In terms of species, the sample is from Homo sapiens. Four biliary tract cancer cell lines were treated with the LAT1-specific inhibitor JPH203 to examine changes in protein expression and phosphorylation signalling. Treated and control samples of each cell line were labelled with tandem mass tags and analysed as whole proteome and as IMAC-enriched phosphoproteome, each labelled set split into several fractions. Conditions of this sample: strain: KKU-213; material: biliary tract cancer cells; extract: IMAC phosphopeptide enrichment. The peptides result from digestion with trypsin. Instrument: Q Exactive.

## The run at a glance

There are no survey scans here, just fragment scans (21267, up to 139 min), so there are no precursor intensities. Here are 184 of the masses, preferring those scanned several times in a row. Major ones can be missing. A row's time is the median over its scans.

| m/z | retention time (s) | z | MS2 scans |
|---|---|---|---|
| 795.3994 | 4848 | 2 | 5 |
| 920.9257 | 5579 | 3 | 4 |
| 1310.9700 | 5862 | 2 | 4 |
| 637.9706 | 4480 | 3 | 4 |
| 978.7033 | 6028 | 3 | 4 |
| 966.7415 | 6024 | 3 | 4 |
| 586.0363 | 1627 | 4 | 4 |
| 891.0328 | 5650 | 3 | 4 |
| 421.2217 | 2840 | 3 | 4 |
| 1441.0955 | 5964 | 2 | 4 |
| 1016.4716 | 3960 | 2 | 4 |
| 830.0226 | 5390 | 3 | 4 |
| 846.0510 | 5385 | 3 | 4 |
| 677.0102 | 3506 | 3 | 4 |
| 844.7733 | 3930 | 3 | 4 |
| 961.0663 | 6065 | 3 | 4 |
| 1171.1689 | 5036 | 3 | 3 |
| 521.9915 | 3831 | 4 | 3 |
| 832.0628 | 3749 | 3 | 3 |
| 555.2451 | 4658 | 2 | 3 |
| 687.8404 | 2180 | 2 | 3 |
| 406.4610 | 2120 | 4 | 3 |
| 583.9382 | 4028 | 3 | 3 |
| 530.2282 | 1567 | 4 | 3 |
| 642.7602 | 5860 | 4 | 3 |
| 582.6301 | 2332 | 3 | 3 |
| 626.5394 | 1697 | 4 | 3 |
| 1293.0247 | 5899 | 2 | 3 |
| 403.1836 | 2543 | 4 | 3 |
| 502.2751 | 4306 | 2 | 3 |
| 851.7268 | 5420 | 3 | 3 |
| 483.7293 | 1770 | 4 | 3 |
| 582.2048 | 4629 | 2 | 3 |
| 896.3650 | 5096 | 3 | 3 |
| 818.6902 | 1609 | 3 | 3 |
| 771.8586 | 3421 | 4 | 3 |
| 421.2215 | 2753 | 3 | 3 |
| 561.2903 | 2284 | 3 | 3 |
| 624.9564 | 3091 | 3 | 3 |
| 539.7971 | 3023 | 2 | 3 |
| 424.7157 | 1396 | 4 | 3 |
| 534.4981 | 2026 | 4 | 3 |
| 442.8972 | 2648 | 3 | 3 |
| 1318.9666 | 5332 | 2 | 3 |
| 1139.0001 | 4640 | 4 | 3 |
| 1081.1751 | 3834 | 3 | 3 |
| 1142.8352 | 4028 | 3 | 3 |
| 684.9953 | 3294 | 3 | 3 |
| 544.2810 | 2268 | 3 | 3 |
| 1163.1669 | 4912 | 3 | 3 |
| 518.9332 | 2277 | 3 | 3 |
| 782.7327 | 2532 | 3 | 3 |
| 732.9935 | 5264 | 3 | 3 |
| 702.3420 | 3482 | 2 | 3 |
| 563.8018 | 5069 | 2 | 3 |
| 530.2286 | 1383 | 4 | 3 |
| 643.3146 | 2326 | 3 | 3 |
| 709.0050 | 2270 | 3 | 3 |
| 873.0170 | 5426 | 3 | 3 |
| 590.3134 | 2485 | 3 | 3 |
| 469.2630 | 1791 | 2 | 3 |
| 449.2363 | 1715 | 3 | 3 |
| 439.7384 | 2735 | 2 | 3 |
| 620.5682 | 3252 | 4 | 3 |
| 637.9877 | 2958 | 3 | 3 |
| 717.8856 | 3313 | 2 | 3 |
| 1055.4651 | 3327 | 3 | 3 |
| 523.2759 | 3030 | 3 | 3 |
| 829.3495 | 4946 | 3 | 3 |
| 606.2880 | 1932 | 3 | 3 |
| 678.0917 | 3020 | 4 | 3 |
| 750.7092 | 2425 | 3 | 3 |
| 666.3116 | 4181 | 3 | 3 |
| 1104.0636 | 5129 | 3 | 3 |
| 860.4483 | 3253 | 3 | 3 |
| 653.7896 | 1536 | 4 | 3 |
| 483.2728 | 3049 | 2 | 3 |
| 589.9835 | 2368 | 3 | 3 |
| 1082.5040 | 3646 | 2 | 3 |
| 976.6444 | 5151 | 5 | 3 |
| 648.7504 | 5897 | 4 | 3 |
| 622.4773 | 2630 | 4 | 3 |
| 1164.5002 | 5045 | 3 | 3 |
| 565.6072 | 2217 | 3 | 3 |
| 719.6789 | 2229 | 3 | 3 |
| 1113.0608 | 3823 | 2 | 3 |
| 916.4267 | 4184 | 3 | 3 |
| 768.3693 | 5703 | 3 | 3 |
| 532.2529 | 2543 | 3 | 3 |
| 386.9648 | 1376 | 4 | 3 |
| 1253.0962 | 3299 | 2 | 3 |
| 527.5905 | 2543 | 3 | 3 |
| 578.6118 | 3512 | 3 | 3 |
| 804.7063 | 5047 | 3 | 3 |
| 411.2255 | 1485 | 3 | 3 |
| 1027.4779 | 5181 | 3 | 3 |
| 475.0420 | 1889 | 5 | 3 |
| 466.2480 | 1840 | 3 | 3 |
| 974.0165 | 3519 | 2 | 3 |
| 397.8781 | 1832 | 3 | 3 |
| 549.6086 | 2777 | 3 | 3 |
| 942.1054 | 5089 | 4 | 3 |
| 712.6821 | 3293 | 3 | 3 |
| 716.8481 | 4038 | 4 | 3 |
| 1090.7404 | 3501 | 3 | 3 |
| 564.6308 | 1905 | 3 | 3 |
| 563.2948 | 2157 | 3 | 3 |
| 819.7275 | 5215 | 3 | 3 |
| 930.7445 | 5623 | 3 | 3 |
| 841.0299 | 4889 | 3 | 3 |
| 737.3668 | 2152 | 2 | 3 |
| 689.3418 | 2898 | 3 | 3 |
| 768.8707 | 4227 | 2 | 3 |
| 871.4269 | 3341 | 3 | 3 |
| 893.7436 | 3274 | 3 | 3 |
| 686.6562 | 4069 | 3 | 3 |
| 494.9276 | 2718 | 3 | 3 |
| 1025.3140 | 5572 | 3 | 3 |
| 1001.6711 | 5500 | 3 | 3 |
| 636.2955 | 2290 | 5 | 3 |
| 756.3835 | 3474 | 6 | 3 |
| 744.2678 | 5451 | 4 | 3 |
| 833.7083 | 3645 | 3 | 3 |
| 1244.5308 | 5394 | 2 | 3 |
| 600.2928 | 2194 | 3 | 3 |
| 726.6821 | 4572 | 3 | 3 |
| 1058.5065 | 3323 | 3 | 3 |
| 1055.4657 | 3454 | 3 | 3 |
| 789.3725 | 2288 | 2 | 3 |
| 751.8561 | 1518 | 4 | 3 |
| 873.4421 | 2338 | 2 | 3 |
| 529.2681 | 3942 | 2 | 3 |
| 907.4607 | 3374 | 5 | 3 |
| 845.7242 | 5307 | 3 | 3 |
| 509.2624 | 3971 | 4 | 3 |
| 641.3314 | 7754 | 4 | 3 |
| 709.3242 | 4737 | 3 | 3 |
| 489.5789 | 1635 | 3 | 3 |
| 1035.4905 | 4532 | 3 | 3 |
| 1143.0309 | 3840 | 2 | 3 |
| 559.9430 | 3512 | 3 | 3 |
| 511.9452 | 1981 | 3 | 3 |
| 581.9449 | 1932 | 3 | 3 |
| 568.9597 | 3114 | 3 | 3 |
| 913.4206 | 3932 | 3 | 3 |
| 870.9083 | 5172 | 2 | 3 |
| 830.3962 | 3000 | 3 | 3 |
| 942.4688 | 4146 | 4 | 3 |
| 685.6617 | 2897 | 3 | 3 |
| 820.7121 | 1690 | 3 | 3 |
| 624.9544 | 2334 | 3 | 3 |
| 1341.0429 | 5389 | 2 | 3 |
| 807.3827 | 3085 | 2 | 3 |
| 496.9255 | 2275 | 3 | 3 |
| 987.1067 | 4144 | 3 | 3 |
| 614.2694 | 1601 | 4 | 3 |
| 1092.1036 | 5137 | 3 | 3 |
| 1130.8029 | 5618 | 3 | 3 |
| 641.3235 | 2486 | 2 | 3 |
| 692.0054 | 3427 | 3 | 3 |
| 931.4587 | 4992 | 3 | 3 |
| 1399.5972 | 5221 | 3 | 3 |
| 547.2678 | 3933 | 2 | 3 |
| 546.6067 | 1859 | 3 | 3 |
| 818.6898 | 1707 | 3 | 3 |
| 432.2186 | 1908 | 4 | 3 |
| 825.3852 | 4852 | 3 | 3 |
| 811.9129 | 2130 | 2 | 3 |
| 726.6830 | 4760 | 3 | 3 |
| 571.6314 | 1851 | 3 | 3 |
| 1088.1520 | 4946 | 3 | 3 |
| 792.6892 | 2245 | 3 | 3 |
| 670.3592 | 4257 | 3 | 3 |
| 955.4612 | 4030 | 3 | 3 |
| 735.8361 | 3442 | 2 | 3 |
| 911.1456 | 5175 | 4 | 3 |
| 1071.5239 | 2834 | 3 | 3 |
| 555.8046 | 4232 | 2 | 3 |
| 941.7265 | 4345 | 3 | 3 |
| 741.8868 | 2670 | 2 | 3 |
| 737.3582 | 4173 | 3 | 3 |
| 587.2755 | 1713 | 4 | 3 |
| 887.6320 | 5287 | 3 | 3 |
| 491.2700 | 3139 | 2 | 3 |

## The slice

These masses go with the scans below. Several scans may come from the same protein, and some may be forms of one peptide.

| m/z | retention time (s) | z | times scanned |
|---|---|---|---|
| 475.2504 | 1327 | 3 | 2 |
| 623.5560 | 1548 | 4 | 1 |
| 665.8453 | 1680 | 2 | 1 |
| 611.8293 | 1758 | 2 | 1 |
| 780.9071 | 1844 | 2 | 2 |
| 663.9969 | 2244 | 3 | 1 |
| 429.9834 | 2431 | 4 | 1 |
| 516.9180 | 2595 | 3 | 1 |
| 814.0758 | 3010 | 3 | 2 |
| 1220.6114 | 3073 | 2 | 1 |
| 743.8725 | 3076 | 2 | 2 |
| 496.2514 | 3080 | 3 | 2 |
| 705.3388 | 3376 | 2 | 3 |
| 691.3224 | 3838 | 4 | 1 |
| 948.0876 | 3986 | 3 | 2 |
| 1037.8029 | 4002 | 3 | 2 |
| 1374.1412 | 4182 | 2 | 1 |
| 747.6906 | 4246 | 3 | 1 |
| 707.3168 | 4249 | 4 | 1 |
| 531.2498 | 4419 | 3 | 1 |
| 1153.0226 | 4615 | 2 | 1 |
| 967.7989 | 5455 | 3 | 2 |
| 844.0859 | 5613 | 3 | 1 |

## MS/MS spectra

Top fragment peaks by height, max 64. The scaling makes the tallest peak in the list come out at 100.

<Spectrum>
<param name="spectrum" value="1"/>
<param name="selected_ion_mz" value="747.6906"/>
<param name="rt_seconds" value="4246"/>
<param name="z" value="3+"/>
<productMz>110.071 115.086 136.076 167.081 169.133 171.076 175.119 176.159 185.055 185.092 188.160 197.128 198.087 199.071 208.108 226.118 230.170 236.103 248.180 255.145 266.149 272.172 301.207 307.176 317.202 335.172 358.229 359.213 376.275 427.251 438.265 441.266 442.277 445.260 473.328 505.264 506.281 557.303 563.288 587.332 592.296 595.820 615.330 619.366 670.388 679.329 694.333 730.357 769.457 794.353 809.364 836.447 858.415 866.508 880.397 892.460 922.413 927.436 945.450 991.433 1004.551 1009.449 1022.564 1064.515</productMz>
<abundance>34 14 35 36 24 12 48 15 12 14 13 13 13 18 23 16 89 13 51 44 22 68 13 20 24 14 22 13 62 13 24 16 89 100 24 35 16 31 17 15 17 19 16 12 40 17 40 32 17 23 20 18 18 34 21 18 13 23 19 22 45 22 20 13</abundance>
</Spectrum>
Marked peaks: 175.119 -> y1, 272.172 -> y2, 442.277 -> y4, 557.303 -> y5, 670.388 -> y6, 769.457 -> y7, 866.508 -> y8, 301.207 -> b1, 358.229 -> b2, 505.264 -> b3, 592.296 -> b4, 679.329 -> b5, 255.145 -> y2-NH3, 1022.564 -> y10-H3PO4, 441.266 -> b3-CH4SO, 615.330 -> b5-CH4SO, 991.433 -> b8-NH3, 230.170 -> intact tag
Suggested sequence: [TMT6plex]-AGM[Oxidation]SSNQSISS[Phospho]PVLDAVPR
Posterior probability: 75%
Other possibilities: [TMT6plex]-AGM[Oxidation]SSNQSIS[Phospho]SPVLDAVPR, probability 20%
Source protein: Serine/arginine repetitive matrix protein 2 (SRRM2, Q9UQ35)

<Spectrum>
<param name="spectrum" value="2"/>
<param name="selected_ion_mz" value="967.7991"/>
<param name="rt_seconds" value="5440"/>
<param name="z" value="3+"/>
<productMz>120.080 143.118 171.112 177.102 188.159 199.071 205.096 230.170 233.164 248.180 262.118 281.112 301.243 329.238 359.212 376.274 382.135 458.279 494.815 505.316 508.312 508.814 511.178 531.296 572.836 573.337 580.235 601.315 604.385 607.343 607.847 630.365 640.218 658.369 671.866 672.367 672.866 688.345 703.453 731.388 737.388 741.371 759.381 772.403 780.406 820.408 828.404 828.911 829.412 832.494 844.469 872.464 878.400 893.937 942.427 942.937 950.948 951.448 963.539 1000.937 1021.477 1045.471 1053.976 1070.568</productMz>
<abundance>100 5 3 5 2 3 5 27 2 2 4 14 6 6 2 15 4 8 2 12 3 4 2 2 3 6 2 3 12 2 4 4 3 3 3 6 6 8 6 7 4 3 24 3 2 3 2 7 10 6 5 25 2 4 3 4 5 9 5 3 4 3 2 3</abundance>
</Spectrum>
Marked peaks: 376.274 -> y1, 505.316 -> y2, 604.385 -> y3, 703.453 -> y4, 832.494 -> y5, 963.539 -> y6, 359.212 -> b1, 601.315 -> b3, 688.345 -> b4, 759.381 -> b5, 872.464 -> b6, 1070.568 -> b8, 741.371 -> b5-H2O, 731.388 -> a5, 844.469 -> a6, 230.170 -> intact tag
Suggested sequence: [TMT6plex]-EQNSALPTS[Phospho]SQDEELMEVVEK[TMT6plex]
Posterior probability: 50%
Other possibilities: [TMT6plex]-EQNSALPTSS[Phospho]QDEELMEVVEK[TMT6plex], probability 45%
Source protein: Serine/arginine repetitive matrix protein 2 (SRRM2, Q9UQ35)

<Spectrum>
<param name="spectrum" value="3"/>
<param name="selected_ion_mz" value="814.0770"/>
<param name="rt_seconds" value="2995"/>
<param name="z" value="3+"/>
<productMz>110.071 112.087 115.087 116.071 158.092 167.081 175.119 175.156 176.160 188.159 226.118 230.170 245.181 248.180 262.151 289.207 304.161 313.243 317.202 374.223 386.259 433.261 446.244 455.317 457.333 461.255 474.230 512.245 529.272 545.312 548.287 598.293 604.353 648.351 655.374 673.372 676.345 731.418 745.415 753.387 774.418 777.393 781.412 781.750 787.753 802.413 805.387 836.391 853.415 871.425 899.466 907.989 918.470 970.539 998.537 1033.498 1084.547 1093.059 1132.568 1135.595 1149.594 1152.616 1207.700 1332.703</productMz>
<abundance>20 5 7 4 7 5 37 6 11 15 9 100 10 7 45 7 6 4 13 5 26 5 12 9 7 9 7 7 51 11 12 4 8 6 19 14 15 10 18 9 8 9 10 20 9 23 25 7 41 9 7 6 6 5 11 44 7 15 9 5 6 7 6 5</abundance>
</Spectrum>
Marked peaks: 175.119 -> y1, 304.161 -> y2, 529.272 -> y4, 317.202 -> b1, 374.223 -> b2, 461.255 -> b3, 548.287 -> b4, 676.345 -> b5, 805.387 -> b6, 918.470 -> b7, 1033.498 -> b8, 1132.568 -> b9, 745.415 -> b10++, 158.092 -> y1-NH3, 512.245 -> y4-NH3, 598.293 -> y5-H3PO4, 853.415 -> y8-H3PO4, 655.374 -> y10-H3PO4++, 289.207 -> a1, 433.261 -> a3, 648.351 -> a5, 777.393 -> a6, 781.412 -> prec-H3PO4+++, 226.118 -> int(PQ), 455.317 -> int(K[TMT6plex]P), 457.333 -> int(VK[TMT6plex]), 112.087 -> Imm-R-NH3, 230.170 -> intact tag, 781.750 -> prec-H3PO4+++ iso1
Suggested sequence: [TMT6plex]-SGSSQELDVK[TMT6plex]PSAS[Phospho]PQER
Posterior probability: 95%
Source protein: Serine/arginine repetitive matrix protein 2 (SRRM2, Q9UQ35)

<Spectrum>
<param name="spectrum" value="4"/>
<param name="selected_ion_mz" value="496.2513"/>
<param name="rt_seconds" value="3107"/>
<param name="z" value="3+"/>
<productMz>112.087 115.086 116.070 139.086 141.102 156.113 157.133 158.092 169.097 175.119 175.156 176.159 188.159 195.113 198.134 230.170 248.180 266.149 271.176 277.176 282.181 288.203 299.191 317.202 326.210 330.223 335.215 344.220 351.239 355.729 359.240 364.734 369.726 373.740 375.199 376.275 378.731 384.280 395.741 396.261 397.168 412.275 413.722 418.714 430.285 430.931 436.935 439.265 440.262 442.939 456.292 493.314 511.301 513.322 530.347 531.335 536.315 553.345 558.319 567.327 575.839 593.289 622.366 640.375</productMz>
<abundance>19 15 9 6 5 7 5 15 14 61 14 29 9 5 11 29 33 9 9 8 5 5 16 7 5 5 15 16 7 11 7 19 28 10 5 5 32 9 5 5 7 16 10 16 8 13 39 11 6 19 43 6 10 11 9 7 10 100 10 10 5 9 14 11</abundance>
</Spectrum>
Marked peaks: 175.119 -> y1, 288.203 -> y2, 359.240 -> y3, 456.292 -> y4, 553.345 -> y5, 277.176 -> y5++, 397.168 -> b1, 158.092 -> y1-NH3, 271.176 -> y2-NH3, 439.265 -> y4-NH3, 536.315 -> y5-NH3, 622.366 -> y6-H3PO4, 440.262 -> y8-H3PO4++, 412.275 -> b2-H3PO4, 513.322 -> b3-H3PO4, 593.289 -> b3-H2O, 335.215 -> b4-H3PO4++, 375.199 -> b4-H2O++, 418.714 -> b5-H3PO4++, 266.149 -> int(PPA), 282.181 -> int(PAI), 112.087 -> Imm-R-NH3, 230.170 -> intact tag
Suggested sequence: [TMT6plex]-S[Phospho]LTRS[Phospho]PPAIR
Posterior probability: 75%
Other possibilities: [TMT6plex]-SLT[Phospho]RS[Phospho]PPAIR, probability 20%
Source protein: Serine/arginine repetitive matrix protein 2 (SRRM2, Q9UQ35)

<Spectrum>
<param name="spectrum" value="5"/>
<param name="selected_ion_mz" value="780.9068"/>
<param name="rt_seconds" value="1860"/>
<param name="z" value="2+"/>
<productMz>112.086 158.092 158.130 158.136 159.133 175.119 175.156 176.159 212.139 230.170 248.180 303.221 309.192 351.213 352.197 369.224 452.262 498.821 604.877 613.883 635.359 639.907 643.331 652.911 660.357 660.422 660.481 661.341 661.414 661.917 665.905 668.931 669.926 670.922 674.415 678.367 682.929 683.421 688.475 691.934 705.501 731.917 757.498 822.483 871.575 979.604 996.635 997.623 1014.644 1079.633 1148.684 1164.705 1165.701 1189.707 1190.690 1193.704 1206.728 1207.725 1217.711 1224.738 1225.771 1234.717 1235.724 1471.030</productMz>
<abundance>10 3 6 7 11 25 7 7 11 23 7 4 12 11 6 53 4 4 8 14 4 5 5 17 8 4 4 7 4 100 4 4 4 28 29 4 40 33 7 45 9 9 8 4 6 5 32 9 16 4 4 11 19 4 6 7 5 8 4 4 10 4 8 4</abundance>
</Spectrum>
Marked peaks: 175.119 -> y1, 369.224 -> y3, 688.475 -> b2, 158.092 -> y1-NH3, 351.213 -> y3-H2O, 352.197 -> y3-NH3, 452.262 -> y4-H3PO4, 757.498 -> b3-H3PO4, 303.221 -> a1, 660.481 -> a2, 731.917 -> prec-H3PO4++, 112.086 -> Imm-R-NH3, 230.170 -> intact tag
Suggested sequence: [TMT6plex]-TK[TMT6plex]S[Phospho]RT[Phospho]PPR
Posterior probability: 90%
Other possibilities: [TMT6plex]-T[Phospho]K[TMT6plex]SRT[Phospho]PPR, probability 5%
Source protein: Serine/arginine repetitive matrix protein 2 (SRRM2, Q9UQ35)

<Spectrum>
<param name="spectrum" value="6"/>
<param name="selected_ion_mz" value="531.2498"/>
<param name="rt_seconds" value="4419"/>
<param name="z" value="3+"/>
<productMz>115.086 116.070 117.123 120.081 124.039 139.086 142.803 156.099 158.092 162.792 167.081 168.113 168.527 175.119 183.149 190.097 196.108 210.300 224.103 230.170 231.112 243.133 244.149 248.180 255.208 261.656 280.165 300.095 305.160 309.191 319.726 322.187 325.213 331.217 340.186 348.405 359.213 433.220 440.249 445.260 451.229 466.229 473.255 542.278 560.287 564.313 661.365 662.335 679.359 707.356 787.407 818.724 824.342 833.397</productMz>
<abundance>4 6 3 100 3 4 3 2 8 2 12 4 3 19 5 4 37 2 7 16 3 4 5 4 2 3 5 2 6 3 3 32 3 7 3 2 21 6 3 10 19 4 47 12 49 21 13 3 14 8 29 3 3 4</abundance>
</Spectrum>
Marked peaks: 175.119 -> y1, 322.187 -> y2, 451.229 -> y3, 564.313 -> y4, 661.365 -> y5, 359.213 -> b1, 473.255 -> b2, 560.287 -> b3, 707.356 -> b4, 158.092 -> y1-NH3, 305.160 -> y2-NH3, 433.220 -> y3-H2O, 787.407 -> y7-H3PO4, 542.278 -> b3-H2O, 833.397 -> b6-H3PO4, 331.217 -> a1, 445.260 -> a2, 679.359 -> a4, 243.133 -> int(LE), 340.186 -> int(PLE), 120.081 -> Imm-F, 230.170 -> intact tag
Suggested sequence: [TMT6plex]-ENSFGS[Phospho]PLEFR
Posterior probability: 99%
Source protein: Serine/arginine repetitive matrix protein 2 (SRRM2, Q9UQ35)

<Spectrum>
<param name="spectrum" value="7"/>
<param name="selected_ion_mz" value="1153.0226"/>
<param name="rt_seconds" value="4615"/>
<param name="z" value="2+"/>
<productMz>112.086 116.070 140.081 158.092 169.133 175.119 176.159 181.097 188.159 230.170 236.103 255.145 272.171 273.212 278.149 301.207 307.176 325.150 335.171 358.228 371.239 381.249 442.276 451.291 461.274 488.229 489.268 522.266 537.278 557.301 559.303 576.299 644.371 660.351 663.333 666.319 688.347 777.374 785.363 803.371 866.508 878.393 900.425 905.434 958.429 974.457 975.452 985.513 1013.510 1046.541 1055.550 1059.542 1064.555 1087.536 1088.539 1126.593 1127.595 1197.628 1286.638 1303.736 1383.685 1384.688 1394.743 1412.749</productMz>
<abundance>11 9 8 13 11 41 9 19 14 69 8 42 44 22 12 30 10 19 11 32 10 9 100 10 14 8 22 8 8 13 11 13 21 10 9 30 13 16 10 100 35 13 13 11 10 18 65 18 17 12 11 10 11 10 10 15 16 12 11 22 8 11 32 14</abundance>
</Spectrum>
Marked peaks: 175.119 -> y1, 272.171 -> y2, 371.239 -> y3, 442.276 -> y4, 557.301 -> y5, 866.508 -> y8, 301.207 -> b1, 358.228 -> b2, 489.268 -> b3, 576.299 -> b4, 663.333 -> b5, 777.374 -> b6, 905.434 -> b7, 158.092 -> y1-NH3, 255.145 -> y2-NH3, 974.457 -> b8-H3PO4, 1087.536 -> b9-H3PO4, 273.212 -> a1, 461.274 -> a3, 112.086 -> Imm-R-NH3, 230.170 -> intact tag, 1088.539 -> b9-H3PO4 iso1
Suggested sequence: [TMT6plex]-AGMSSNQS[Phospho]ISS[Phospho]PVLDAVPR
Posterior probability: 65%
Other possibilities: [TMT6plex]-AGMSSNQSIS[Phospho]S[Phospho]PVLDAVPR, probability 15%; [TMT6plex]-AGMSSNQS[Phospho]IS[Phospho]SPVLDAVPR, probability 10%
Source protein: Serine/arginine repetitive matrix protein 2 (SRRM2, Q9UQ35)

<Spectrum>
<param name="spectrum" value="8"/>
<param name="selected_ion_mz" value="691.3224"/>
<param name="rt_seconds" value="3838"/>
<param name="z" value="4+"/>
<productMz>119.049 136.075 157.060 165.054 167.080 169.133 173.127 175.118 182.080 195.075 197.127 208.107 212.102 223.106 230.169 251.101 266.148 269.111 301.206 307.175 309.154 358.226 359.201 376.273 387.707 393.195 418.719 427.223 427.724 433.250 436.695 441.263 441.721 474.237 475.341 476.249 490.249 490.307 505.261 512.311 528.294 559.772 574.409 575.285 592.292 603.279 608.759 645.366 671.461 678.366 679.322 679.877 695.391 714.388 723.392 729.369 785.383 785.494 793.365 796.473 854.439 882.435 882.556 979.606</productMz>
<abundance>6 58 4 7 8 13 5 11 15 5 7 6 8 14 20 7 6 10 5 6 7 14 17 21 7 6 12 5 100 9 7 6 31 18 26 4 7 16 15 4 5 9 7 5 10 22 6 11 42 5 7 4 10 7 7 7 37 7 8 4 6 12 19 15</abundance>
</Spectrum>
Marked peaks: 175.118 -> y1, 359.201 -> y3, 301.206 -> b1, 358.226 -> b2, 505.261 -> b3, 592.292 -> b4, 679.322 -> b5, 793.365 -> b6, 695.391 -> y6-H3PO4, 433.250 -> y8-H3PO4++, 645.366 -> y12-H3PO4++, 441.263 -> b3-CH4SO, 528.294 -> b4-CH4SO, 729.369 -> b6-CH4SO, 230.169 -> intact tag
Suggested sequence: [TMT6plex]-AGM[Oxidation]SSNQSISS[Phospho]PVLDAVPRT[Phospho]PSR
Posterior probability: 45%
Other possibilities: [TMT6plex]-AGM[Oxidation]SSNQS[Phospho]ISSPVLDAVPRT[Phospho]PSR, probability 20%; [TMT6plex]-AGM[Oxidation]SSNQSIS[Phospho]SPVLDAVPRT[Phospho]PSR, probability 10%; [TMT6plex]-AGM[Oxidation]SS[Phospho]NQSISSPVLDAVPRT[Phospho]PSR, probability 5%
Source protein: Serine/arginine repetitive matrix protein 2 (SRRM2, Q9UQ35)

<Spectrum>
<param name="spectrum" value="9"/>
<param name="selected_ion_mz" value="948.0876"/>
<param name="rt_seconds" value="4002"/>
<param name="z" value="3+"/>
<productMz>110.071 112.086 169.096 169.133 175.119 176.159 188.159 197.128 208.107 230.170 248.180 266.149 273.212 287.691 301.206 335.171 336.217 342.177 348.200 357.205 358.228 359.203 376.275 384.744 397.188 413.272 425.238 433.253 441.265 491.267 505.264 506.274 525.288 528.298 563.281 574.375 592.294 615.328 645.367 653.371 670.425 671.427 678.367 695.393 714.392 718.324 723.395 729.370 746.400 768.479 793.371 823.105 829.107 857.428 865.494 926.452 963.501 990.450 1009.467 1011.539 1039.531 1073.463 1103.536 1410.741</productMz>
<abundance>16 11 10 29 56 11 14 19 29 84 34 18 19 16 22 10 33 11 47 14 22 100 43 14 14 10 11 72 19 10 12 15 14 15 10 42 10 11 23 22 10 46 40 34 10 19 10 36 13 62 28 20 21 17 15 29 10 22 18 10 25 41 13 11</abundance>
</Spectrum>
Marked peaks: 175.119 -> y1, 359.203 -> y3, 793.371 -> y6, 397.188 -> y6++, 301.206 -> b1, 358.228 -> b2, 505.264 -> b3, 592.294 -> b4, 342.177 -> y3-NH3, 695.393 -> y6-H3PO4, 348.200 -> y6-H3PO4++, 865.494 -> y8-H3PO4, 433.253 -> y8-H3PO4++, 645.367 -> y12-H3PO4++, 441.265 -> b3-CH4SO, 528.298 -> b4-CH4SO, 990.450 -> b8-H3PO4, 1103.536 -> b9-H3PO4, 273.212 -> a1, 425.238 -> int(PVLD), 112.086 -> Imm-R-NH3, 230.170 -> intact tag
Suggested sequence: [TMT6plex]-AGM[Oxidation]SS[Phospho]NQSISS[Phospho]PVLDAVPRT[Phospho]PSR
Posterior probability: 60%
Other possibilities: [TMT6plex]-AGM[Oxidation]SS[Phospho]NQSIS[Phospho]SPVLDAVPRT[Phospho]PSR, probability 15%; [TMT6plex]-AGM[Oxidation]SSNQS[Phospho]ISS[Phospho]PVLDAVPRT[Phospho]PSR, probability 10%
Source protein: Serine/arginine repetitive matrix protein 2 (SRRM2, Q9UQ35)

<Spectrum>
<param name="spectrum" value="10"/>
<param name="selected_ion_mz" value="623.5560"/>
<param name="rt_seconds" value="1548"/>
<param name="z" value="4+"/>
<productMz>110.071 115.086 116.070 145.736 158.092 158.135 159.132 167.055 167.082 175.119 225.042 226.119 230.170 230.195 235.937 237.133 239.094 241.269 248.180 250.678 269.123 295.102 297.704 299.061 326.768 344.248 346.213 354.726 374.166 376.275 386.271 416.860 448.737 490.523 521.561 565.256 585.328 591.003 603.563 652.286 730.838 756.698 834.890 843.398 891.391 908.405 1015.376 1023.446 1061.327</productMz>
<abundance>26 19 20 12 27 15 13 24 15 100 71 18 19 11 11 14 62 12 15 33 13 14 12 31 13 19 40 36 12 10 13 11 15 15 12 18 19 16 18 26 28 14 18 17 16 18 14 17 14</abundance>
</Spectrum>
Marked peaks: 175.119 -> y1, 565.256 -> y5, 652.286 -> y6, 908.405 -> y8, 730.838 -> y13++, 843.398 -> y15++, 386.271 -> b1, 158.092 -> y1-NH3, 374.166 -> y3-NH3, 354.726 -> b4-H3PO4++, 230.170 -> intact tag
Suggested sequence: [TMT6plex]-RRPS[Phospho]PQPSPRDQQSSSSER
Posterior probability: 90%
Source protein: Serine/arginine repetitive matrix protein 2 (SRRM2, Q9UQ35)

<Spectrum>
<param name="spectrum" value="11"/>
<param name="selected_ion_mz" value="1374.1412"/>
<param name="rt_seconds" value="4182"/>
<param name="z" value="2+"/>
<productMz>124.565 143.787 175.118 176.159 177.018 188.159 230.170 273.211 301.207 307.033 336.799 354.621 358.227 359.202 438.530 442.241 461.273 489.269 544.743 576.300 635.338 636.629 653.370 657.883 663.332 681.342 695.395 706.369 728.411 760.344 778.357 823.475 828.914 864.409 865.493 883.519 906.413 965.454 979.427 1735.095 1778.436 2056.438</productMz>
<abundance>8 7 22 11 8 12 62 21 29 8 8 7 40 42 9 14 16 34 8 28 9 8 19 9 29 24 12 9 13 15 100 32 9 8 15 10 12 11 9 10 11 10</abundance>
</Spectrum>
Marked peaks: 175.118 -> y1, 359.202 -> y3, 301.207 -> b1, 358.227 -> b2, 489.269 -> b3, 576.300 -> b4, 663.332 -> b5, 778.357 -> b6, 906.413 -> b7, 442.241 -> y4-H2O, 695.395 -> y6-H2O, 865.493 -> y8-H2O, 760.344 -> b6-H2O, 273.211 -> a1, 461.273 -> a3, 635.338 -> a5, 230.170 -> intact tag
Suggested sequence: [TMT6plex]-AGMSSN[Deamidated]QS[Phospho]IS[Phospho]SPVLDAVPRTPSR
Posterior probability: 30%
Other possibilities: [TMT6plex]-AGMSSNQSISS[Phospho]PVLDAVPRT[Phospho]PSR selected as M+1, probability 25%; [TMT6plex]-AGMSSNQS[Phospho]ISSPVLDAVPRT[Phospho]PSR selected as M+1, probability 20%; [TMT6plex]-AGMSSNQSIS[Phospho]SPVLDAVPRT[Phospho]PSR selected as M+1, probability 10%
Source protein: Serine/arginine repetitive matrix protein 2 (SRRM2, Q9UQ35)

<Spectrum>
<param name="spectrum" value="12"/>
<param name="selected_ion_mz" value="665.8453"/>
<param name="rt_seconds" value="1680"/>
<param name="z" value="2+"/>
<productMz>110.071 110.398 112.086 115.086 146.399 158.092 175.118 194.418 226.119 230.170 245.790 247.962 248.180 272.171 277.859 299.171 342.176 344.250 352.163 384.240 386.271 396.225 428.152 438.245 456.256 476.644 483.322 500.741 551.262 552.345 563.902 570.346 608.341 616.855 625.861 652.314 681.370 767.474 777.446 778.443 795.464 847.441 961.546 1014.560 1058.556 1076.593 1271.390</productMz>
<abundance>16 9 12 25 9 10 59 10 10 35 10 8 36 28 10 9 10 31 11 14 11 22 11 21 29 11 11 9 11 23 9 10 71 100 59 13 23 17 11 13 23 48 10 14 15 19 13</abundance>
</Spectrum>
Marked peaks: 175.118 -> y1, 272.171 -> y2, 456.256 -> y4, 681.370 -> y6, 386.271 -> b1, 483.322 -> b2, 158.092 -> y1-NH3, 342.176 -> y3-NH3, 438.245 -> y4-H2O, 847.441 -> y8-H3PO4, 552.345 -> b3-H3PO4, 961.546 -> b7-H3PO4, 616.855 -> prec-H3PO4++, 112.086 -> Imm-R-NH3, 230.170 -> intact tag
Suggested sequence: [TMT6plex]-RPS[Phospho]PQPSPR
Posterior probability: 75%
Other possibilities: [TMT6plex]-RPSPQPS[Phospho]PR, probability 20%
Source protein: Serine/arginine repetitive matrix protein 2 (SRRM2, Q9UQ35)

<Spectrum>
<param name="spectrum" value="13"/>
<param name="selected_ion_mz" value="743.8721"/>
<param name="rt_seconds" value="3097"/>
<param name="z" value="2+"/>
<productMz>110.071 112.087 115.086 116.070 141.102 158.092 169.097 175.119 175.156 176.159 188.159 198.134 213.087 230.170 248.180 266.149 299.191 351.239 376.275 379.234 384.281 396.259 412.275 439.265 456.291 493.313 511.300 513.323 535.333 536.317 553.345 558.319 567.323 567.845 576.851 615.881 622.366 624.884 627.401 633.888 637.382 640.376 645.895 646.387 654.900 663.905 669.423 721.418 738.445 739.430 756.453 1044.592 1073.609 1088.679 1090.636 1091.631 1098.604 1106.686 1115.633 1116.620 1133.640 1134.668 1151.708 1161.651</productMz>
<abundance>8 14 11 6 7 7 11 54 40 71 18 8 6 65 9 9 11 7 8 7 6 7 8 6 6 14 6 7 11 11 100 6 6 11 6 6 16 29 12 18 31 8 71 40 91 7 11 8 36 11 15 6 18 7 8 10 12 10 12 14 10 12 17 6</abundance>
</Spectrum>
Marked peaks: 175.119 -> y1, 456.291 -> y4, 553.345 -> y5, 158.092 -> y1-NH3, 439.265 -> y4-NH3, 536.317 -> y5-NH3, 622.366 -> y6-H3PO4, 412.275 -> b2-H3PO4, 513.323 -> b3-H3PO4, 669.423 -> b4-H3PO4, 112.087 -> Imm-R-NH3, 230.170 -> intact tag
Suggested sequence: [TMT6plex]-S[Phospho]LTRS[Phospho]PPAIR
Posterior probability: 85%
Other possibilities: [TMT6plex]-SLT[Phospho]RS[Phospho]PPAIR, probability 15%
Source protein: Serine/arginine repetitive matrix protein 2 (SRRM2, Q9UQ35)

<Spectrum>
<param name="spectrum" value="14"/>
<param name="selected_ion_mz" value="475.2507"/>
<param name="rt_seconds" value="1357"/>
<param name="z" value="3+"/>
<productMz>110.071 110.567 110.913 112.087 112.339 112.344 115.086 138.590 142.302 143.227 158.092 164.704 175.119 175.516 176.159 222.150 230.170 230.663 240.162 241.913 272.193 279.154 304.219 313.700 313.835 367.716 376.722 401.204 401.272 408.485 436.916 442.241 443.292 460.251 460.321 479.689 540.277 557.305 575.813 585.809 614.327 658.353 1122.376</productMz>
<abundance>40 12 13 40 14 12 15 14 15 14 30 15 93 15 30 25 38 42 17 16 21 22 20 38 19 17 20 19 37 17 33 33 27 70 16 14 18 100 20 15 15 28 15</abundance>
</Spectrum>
Marked peaks: 175.119 -> y1, 460.251 -> y4, 557.305 -> y5, 279.154 -> y5++, 658.353 -> y6, 443.292 -> b2, 222.150 -> b2++, 158.092 -> y1-NH3, 442.241 -> y4-H2O, 540.277 -> y5-NH3, 112.087 -> Imm-R-NH3, 230.170 -> intact tag
Suggested sequence: [TMT6plex]-GRS[Phospho]RTPPTSR
Posterior probability: 55%
Other possibilities: [TMT6plex]-GRSRT[Phospho]PPTSR, probability 45%
Source protein: Serine/arginine repetitive matrix protein 2 (SRRM2, Q9UQ35)

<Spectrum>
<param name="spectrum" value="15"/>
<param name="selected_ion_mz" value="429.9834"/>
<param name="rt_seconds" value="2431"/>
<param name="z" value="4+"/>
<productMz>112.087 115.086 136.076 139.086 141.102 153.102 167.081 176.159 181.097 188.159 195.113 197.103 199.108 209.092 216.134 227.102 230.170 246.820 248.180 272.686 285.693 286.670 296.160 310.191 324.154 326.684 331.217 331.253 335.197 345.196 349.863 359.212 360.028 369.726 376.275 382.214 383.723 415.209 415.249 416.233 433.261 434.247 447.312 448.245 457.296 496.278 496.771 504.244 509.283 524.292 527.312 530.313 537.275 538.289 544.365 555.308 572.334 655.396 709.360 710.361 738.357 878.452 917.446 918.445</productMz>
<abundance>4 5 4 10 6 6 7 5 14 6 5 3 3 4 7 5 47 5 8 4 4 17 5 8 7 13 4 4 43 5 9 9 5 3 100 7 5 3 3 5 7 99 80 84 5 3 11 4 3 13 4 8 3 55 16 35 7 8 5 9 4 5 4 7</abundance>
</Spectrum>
Marked peaks: 376.275 -> y1, 447.312 -> y2, 544.365 -> y3, 272.686 -> y3++, 359.212 -> b1, 416.233 -> b2, 572.334 -> b3, 286.670 -> b3++, 335.197 -> b4++, 383.723 -> b5++, 448.245 -> b6++, 496.771 -> b7++, 555.308 -> b3-NH3, 326.684 -> b4-NH3++, 878.452 -> b6-NH3, 538.289 -> b8-H3PO4++, 331.217 -> a1, 195.113 -> int(PP), 199.108 -> int(PE-CO), 209.092 -> int(PE-H2O), 227.102 -> int(PE), 324.154 -> int(PPE), 112.087 -> Imm-R-NH3, 230.170 -> intact tag
Suggested sequence: [TMT6plex]-EGRPPEPT[Phospho]PAK[TMT6plex]
Posterior probability: 99%
Source protein: Serine/arginine repetitive matrix protein 2 (SRRM2, Q9UQ35)

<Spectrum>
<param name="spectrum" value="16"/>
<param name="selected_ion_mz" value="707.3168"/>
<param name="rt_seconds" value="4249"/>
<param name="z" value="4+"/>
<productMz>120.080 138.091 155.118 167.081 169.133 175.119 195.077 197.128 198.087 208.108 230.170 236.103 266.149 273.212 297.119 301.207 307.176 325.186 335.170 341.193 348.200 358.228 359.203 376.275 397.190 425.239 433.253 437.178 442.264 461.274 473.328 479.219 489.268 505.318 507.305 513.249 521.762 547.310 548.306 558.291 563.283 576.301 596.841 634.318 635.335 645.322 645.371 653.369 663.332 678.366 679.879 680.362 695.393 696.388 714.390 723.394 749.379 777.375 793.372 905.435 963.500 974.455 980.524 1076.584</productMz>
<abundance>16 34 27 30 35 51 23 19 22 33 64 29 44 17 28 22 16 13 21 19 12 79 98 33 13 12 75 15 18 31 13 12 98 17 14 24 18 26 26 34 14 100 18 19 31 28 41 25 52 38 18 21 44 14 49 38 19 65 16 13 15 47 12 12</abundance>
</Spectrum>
Marked peaks: 175.119 -> y1, 359.203 -> y3, 793.372 -> y6, 397.190 -> y6++, 301.207 -> b1, 358.228 -> b2, 489.268 -> b3, 576.301 -> b4, 663.332 -> b5, 777.375 -> b6, 905.435 -> b7, 341.193 -> y3-H2O, 695.393 -> y6-H3PO4, 348.200 -> y6-H3PO4++, 433.253 -> y8-H3PO4++, 980.524 -> y9-H3PO4, 547.310 -> y10-H3PO4++, 596.841 -> y11-H3PO4++, 645.371 -> y12-H3PO4++, 558.291 -> b4-H2O, 645.322 -> b5-H2O, 974.455 -> b8-H2O, 273.212 -> a1, 461.274 -> a3, 548.306 -> a4, 635.335 -> a5, 749.379 -> a6, 169.133 -> int(PV-CO), 197.128 -> int(PV), 425.239 -> int(PVLD), 230.170 -> intact tag
Suggested sequence: [TMT6plex]-AGMSSNQSIS[Phospho]S[Phospho]PVLDAVPRT[Phospho]PSR
Posterior probability: 45%
Other possibilities: [TMT6plex]-AGMSSNQS[Phospho]ISS[Phospho]PVLDAVPRT[Phospho]PSR, probability 40%; [TMT6plex]-AGMSSNQS[Phospho]IS[Phospho]SPVLDAVPRT[Phospho]PSR, probability 10%
Source protein: Serine/arginine repetitive matrix protein 2 (SRRM2, Q9UQ35)

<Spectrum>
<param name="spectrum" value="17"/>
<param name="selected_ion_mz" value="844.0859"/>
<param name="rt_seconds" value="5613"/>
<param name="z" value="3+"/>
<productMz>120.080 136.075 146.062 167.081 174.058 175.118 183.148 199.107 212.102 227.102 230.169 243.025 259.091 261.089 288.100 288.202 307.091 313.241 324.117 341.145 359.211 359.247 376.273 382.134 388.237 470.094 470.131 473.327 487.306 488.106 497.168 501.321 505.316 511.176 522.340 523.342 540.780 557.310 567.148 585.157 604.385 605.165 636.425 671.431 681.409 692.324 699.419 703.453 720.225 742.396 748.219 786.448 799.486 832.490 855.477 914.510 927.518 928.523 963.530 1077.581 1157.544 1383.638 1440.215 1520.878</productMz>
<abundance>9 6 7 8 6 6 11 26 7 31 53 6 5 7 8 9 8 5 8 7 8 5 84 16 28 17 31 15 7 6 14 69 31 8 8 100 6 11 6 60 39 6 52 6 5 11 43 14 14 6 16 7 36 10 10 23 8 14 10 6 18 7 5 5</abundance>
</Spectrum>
Marked peaks: 376.273 -> y1, 505.316 -> y2, 604.385 -> y3, 703.453 -> y4, 832.490 -> y5, 963.530 -> y6, 388.237 -> b2, 501.321 -> b3, 699.419 -> b5, 786.448 -> b6, 359.247 -> y1-NH3, 487.306 -> y2-H2O, 681.409 -> b5-H2O, 855.477 -> b7-H3PO4, 473.327 -> a3, 230.169 -> intact tag
Suggested sequence: [TMT6plex]-SALPTSS[Phospho]QDEELMEVVEK[TMT6plex]
Posterior probability: 90%
Other possibilities: [TMT6plex]-SALPTS[Phospho]SQDEELMEVVEK[TMT6plex], probability 5%
Source protein: Serine/arginine repetitive matrix protein 2 (SRRM2, Q9UQ35)

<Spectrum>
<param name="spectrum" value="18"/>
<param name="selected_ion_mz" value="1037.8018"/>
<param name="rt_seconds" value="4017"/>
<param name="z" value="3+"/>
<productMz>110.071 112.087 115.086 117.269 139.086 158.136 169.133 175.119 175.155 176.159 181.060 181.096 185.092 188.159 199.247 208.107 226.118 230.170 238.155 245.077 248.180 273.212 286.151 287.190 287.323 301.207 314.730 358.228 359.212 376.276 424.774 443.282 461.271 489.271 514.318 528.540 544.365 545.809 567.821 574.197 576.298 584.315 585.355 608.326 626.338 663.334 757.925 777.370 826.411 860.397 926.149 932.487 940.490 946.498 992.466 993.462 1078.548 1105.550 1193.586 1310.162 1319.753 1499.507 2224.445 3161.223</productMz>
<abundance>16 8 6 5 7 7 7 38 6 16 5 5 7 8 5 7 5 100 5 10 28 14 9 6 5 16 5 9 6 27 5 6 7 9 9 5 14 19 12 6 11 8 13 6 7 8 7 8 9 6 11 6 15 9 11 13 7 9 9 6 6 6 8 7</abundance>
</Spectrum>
Marked peaks: 175.119 -> y1, 301.207 -> b1, 358.228 -> b2, 489.271 -> b3, 576.298 -> b4, 663.334 -> b5, 777.370 -> b6, 992.466 -> b8, 1105.550 -> b9, 286.151 -> y2-H2O, 626.338 -> y5-H3PO4, 273.212 -> a1, 461.271 -> a3, 112.087 -> Imm-R-NH3, 230.170 -> intact tag, 993.462 -> b8 iso1
Suggested sequence: [TMT6plex]-AGMSSNQSISS[Phospho]PVLDAVPRT[Phospho]PS[Phospho]RER
Posterior probability: 45%
Other possibilities: [TMT6plex]-AGMSSNQSIS[Phospho]SPVLDAVPRT[Phospho]PS[Phospho]RER, probability 15%; [TMT6plex]-AGMSSNQSIS[Phospho]S[Phospho]PVLDAVPRTPS[Phospho]RER, probability 15%; [TMT6plex]-AGMSSNQSIS[Phospho]S[Phospho]PVLDAVPRT[Phospho]PSRER, probability 10%
Source protein: Serine/arginine repetitive matrix protein 2 (SRRM2, Q9UQ35)

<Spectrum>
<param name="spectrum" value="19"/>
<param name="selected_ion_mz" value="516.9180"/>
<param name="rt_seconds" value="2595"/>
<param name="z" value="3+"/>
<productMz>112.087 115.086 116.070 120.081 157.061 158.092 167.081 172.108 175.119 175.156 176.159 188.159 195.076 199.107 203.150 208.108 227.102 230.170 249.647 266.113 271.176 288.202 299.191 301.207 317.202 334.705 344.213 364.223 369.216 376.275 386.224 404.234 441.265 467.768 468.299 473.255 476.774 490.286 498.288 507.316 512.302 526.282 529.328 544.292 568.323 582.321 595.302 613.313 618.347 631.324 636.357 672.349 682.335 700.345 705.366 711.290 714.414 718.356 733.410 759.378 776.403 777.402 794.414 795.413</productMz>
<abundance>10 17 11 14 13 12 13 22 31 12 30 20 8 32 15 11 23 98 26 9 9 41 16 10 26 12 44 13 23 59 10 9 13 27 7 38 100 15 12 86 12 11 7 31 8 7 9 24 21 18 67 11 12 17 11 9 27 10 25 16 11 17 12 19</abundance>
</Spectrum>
Marked peaks: 376.275 -> y1, 507.316 -> y2, 636.357 -> y3, 733.410 -> y4, 317.202 -> b1, 404.234 -> b2, 490.286 -> y2-NH3, 618.347 -> y3-H2O, 386.224 -> b2-H2O, 473.255 -> b3-H3PO4, 544.292 -> b4-H3PO4, 631.324 -> b5-H3PO4, 711.290 -> b5-H2O, 718.356 -> b6-H3PO4, 230.170 -> intact tag
Suggested sequence: [TMT6plex]-SSS[Phospho]ASSPEMK[TMT6plex]
Posterior probability: 90%
Source protein: Serine/arginine repetitive matrix protein 2 (SRRM2, Q9UQ35)

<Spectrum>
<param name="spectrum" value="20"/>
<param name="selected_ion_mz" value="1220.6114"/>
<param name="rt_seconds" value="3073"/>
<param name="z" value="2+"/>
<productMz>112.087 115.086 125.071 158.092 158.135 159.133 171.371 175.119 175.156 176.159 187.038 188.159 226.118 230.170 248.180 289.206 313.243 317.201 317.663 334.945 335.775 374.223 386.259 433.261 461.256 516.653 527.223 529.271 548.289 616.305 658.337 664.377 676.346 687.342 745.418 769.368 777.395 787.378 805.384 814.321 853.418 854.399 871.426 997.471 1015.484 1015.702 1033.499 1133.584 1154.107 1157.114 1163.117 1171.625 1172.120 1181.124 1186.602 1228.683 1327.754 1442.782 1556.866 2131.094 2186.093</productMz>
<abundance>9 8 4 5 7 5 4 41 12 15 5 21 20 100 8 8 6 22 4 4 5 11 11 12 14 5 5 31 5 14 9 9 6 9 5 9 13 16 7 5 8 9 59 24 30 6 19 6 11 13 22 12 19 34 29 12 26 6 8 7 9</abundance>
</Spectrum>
Same neutral mass as scan 3, at another charge. A modification may sit on another residue here, which would move the fragments between the two sites. The peaks in common include scan 3's b1, b2, b3, y1 and y4.
Marked peaks: 175.119 -> y1, 529.271 -> y4, 616.305 -> y5, 687.342 -> y6, 871.426 -> y8, 1228.683 -> y9, 1327.754 -> y10, 664.377 -> y10++, 1442.782 -> y11, 317.201 -> b1, 374.223 -> b2, 461.256 -> b3, 158.092 -> y1-NH3, 853.418 -> y8-H2O, 854.399 -> y8-NH3, 658.337 -> b5-H3PO4, 787.378 -> b6-H3PO4, 1015.484 -> b8-H3PO4, 289.206 -> a1, 433.261 -> a3, 1171.625 -> prec-H3PO4++, 226.118 -> int(PQ), 112.087 -> Imm-R-NH3, 230.170 -> intact tag, 1172.120 -> prec-H3PO4++ iso1
Suggested sequence: [TMT6plex]-SGSS[Phospho]QELDVK[TMT6plex]PSASPQER
Posterior probability: 95%
Source protein: Serine/arginine repetitive matrix protein 2 (SRRM2, Q9UQ35)

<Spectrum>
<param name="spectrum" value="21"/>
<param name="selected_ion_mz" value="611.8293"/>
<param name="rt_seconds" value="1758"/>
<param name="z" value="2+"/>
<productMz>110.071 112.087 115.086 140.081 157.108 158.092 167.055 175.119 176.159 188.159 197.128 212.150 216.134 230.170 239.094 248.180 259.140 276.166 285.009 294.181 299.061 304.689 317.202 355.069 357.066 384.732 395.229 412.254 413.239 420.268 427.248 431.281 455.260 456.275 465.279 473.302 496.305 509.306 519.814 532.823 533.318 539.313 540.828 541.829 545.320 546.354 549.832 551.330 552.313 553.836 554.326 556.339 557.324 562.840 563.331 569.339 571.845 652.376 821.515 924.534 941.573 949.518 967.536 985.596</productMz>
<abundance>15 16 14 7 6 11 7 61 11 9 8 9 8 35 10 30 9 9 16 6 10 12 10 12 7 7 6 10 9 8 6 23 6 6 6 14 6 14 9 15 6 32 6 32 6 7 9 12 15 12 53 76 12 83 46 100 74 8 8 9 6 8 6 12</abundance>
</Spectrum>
Marked peaks: 175.119 -> y1, 276.166 -> y2, 569.339 -> y5, 317.202 -> b1, 473.302 -> b2, 157.108 -> y1-H2O, 158.092 -> y1-NH3, 259.140 -> y2-NH3, 455.260 -> y4-NH3, 551.330 -> y5-H2O, 552.313 -> y5-NH3, 652.376 -> y6-H3PO4, 456.275 -> b2-NH3, 556.339 -> b3-H3PO4, 562.840 -> prec-H3PO4++, 294.181 -> int(PPV), 395.229 -> int(PPVT), 112.087 -> Imm-R-NH3, 230.170 -> intact tag
Suggested sequence: [TMT6plex]-SRT[Phospho]PPVTR
Posterior probability: 99%
Source protein: Serine/arginine repetitive matrix protein 2 (SRRM2, Q9UQ35)

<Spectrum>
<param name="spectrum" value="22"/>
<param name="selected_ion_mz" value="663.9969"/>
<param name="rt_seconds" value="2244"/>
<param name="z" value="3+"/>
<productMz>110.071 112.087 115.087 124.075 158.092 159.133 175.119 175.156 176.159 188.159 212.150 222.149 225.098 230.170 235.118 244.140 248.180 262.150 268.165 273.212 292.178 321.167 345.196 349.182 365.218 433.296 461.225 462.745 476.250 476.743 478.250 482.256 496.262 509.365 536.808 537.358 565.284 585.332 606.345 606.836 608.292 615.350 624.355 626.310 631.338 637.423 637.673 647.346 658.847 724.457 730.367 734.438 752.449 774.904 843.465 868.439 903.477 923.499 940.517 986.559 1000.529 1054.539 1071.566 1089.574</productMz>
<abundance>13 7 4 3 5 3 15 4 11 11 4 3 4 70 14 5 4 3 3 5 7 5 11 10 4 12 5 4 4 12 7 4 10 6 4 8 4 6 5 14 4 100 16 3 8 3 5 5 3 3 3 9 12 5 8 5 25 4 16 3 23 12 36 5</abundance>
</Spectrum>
Marked peaks: 175.119 -> y1, 262.150 -> y2, 349.182 -> y3, 647.346 -> y6, 843.465 -> y8, 940.517 -> y9, 345.196 -> b1, 482.256 -> b2, 626.310 -> b4, 158.092 -> y1-NH3, 244.140 -> y2-H2O, 923.499 -> y9-NH3, 608.292 -> b4-H2O, 476.743 -> b7-H3PO4++, 658.847 -> b11-H3PO4++, 631.338 -> prec-H3PO4+++, 110.071 -> Imm-H, 112.087 -> Imm-R-NH3, 230.170 -> intact tag
Suggested sequence: [TMT6plex]-N[Deamidated]HSGS[Phospho]RTPPVALNSSR
Posterior probability: 85%
Source protein: Serine/arginine repetitive matrix protein 2 (SRRM2, Q9UQ35)

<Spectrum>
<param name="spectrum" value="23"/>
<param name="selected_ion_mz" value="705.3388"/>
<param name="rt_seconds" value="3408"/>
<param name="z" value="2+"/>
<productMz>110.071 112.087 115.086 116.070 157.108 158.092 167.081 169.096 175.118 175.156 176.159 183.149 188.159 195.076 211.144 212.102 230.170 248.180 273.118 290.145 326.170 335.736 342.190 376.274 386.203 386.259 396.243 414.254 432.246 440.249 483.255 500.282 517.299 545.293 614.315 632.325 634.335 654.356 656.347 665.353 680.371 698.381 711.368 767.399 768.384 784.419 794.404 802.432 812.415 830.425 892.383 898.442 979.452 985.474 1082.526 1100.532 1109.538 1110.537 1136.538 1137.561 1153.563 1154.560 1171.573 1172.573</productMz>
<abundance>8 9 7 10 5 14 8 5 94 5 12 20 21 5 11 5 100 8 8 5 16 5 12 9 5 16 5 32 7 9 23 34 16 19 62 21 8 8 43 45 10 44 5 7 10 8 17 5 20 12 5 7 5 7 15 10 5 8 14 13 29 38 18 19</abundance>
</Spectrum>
Marked peaks: 175.118 -> y1, 290.145 -> y2, 500.282 -> y4, 698.381 -> y6, 414.254 -> b2, 545.293 -> b3, 157.108 -> y1-H2O, 158.092 -> y1-NH3, 273.118 -> y2-NH3, 386.203 -> y3-NH3, 483.255 -> y4-NH3, 680.371 -> y6-H2O, 767.399 -> y7-H3PO4, 898.442 -> y8-H3PO4, 985.474 -> y9-H3PO4, 396.243 -> b2-H2O, 614.315 -> b4-H3PO4, 711.368 -> b5-H3PO4, 812.415 -> b6-H3PO4, 892.383 -> b6-H2O, 386.259 -> a2, 517.299 -> a3, 656.347 -> prec-H3PO4++, 183.149 -> int(PL-CO), 211.144 -> int(PL), 326.170 -> int(PLD), 112.087 -> Imm-R-NH3, 230.170 -> intact tag
Suggested sequence: [TMT6plex]-PSMS[Phospho]PTPLDR
Posterior probability: 95%
Source protein: Serine/arginine repetitive matrix protein 2 (SRRM2, Q9UQ35)

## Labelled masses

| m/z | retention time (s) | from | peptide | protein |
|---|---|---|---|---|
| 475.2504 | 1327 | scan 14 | [TMT6plex]-GRS[Phospho]RTPPTSR (site uncertain) | SRRM2 |
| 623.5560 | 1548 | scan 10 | [TMT6plex]-RRPS[Phospho]PQPSPRDQQSSSSER | SRRM2 |
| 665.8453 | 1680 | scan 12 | [TMT6plex]-RPS[Phospho]PQPSPR (site uncertain) | SRRM2 |
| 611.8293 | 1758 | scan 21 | [TMT6plex]-SRT[Phospho]PPVTR | SRRM2 |
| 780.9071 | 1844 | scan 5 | [TMT6plex]-TK[TMT6plex]S[Phospho]RT[Phospho]PPR (site uncertain) | SRRM2 |
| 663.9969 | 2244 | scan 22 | [TMT6plex]-N[Deamidated]HSGS[Phospho]RTPPVALNSSR | SRRM2 |
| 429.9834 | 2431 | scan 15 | [TMT6plex]-EGRPPEPT[Phospho]PAK[TMT6plex] | SRRM2 |
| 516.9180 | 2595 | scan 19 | [TMT6plex]-SSS[Phospho]ASSPEMK[TMT6plex] | SRRM2 |
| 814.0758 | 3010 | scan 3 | [TMT6plex]-SGSSQELDVK[TMT6plex]PSAS[Phospho]PQER | SRRM2 |
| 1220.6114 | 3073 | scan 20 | [TMT6plex]-SGSS[Phospho]QELDVK[TMT6plex]PSASPQER | SRRM2 |
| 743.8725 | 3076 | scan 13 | [TMT6plex]-S[Phospho]LTRS[Phospho]PPAIR (site uncertain) | SRRM2 |
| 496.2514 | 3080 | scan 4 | [TMT6plex]-S[Phospho]LTRS[Phospho]PPAIR (site uncertain) | SRRM2 |
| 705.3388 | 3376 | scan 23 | [TMT6plex]-PSMS[Phospho]PTPLDR | SRRM2 |
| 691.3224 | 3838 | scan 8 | [TMT6plex]-AGM[Oxidation]SSNQSISS[Phospho]PVLDAVPRT[Phospho]PSR (site uncertain) | SRRM2 |
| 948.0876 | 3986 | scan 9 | [TMT6plex]-AGM[Oxidation]SS[Phospho]NQSISS[Phospho]PVLDAVPRT[Phospho]PSR (site uncertain) | SRRM2 |
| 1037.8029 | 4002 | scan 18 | [TMT6plex]-AGMSSNQSISS[Phospho]PVLDAVPRT[Phospho]PS[Phospho]RER (site uncertain) | SRRM2 |
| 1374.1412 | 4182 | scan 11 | [TMT6plex]-AGMSSN[Deamidated]QS[Phospho]IS[Phospho]SPVLDAVPRTPSR (modification uncertain) | SRRM2 |
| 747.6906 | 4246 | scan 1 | [TMT6plex]-AGM[Oxidation]SSNQSISS[Phospho]PVLDAVPR (site uncertain) | SRRM2 |
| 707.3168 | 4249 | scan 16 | [TMT6plex]-AGMSSNQSIS[Phospho]S[Phospho]PVLDAVPRT[Phospho]PSR (site uncertain) | SRRM2 |
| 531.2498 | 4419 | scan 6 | [TMT6plex]-ENSFGS[Phospho]PLEFR | SRRM2 |
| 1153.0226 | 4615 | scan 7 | [TMT6plex]-AGMSSNQS[Phospho]ISS[Phospho]PVLDAVPR (site uncertain) | SRRM2 |
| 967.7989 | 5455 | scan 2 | [TMT6plex]-EQNSALPTS[Phospho]SQDEELMEVVEK[TMT6plex] (site uncertain) | SRRM2 |
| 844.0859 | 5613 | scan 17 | [TMT6plex]-SALPTSS[Phospho]QDEELMEVVEK[TMT6plex] (site uncertain) | SRRM2 |

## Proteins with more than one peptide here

- Scans 1, 2, 3, 4, 5, 6, 7, 8, 9, 10, 11, 12, 13, 14, 15, 16, 17, 18, 19, 20, 21, 22 and 23: 17 peptides of Serine/arginine repetitive matrix protein 2 (SRRM2, Q9UQ35). These scans cover residues 1224-1244, 1324-1334, 1394-1428, 1539-1556, 1680-1687, 1840-1849, 1925-1932, 2067-2076, 2098-2113, 2120-2129, 2592-2602 and 2699-2717 of its 2752 residues.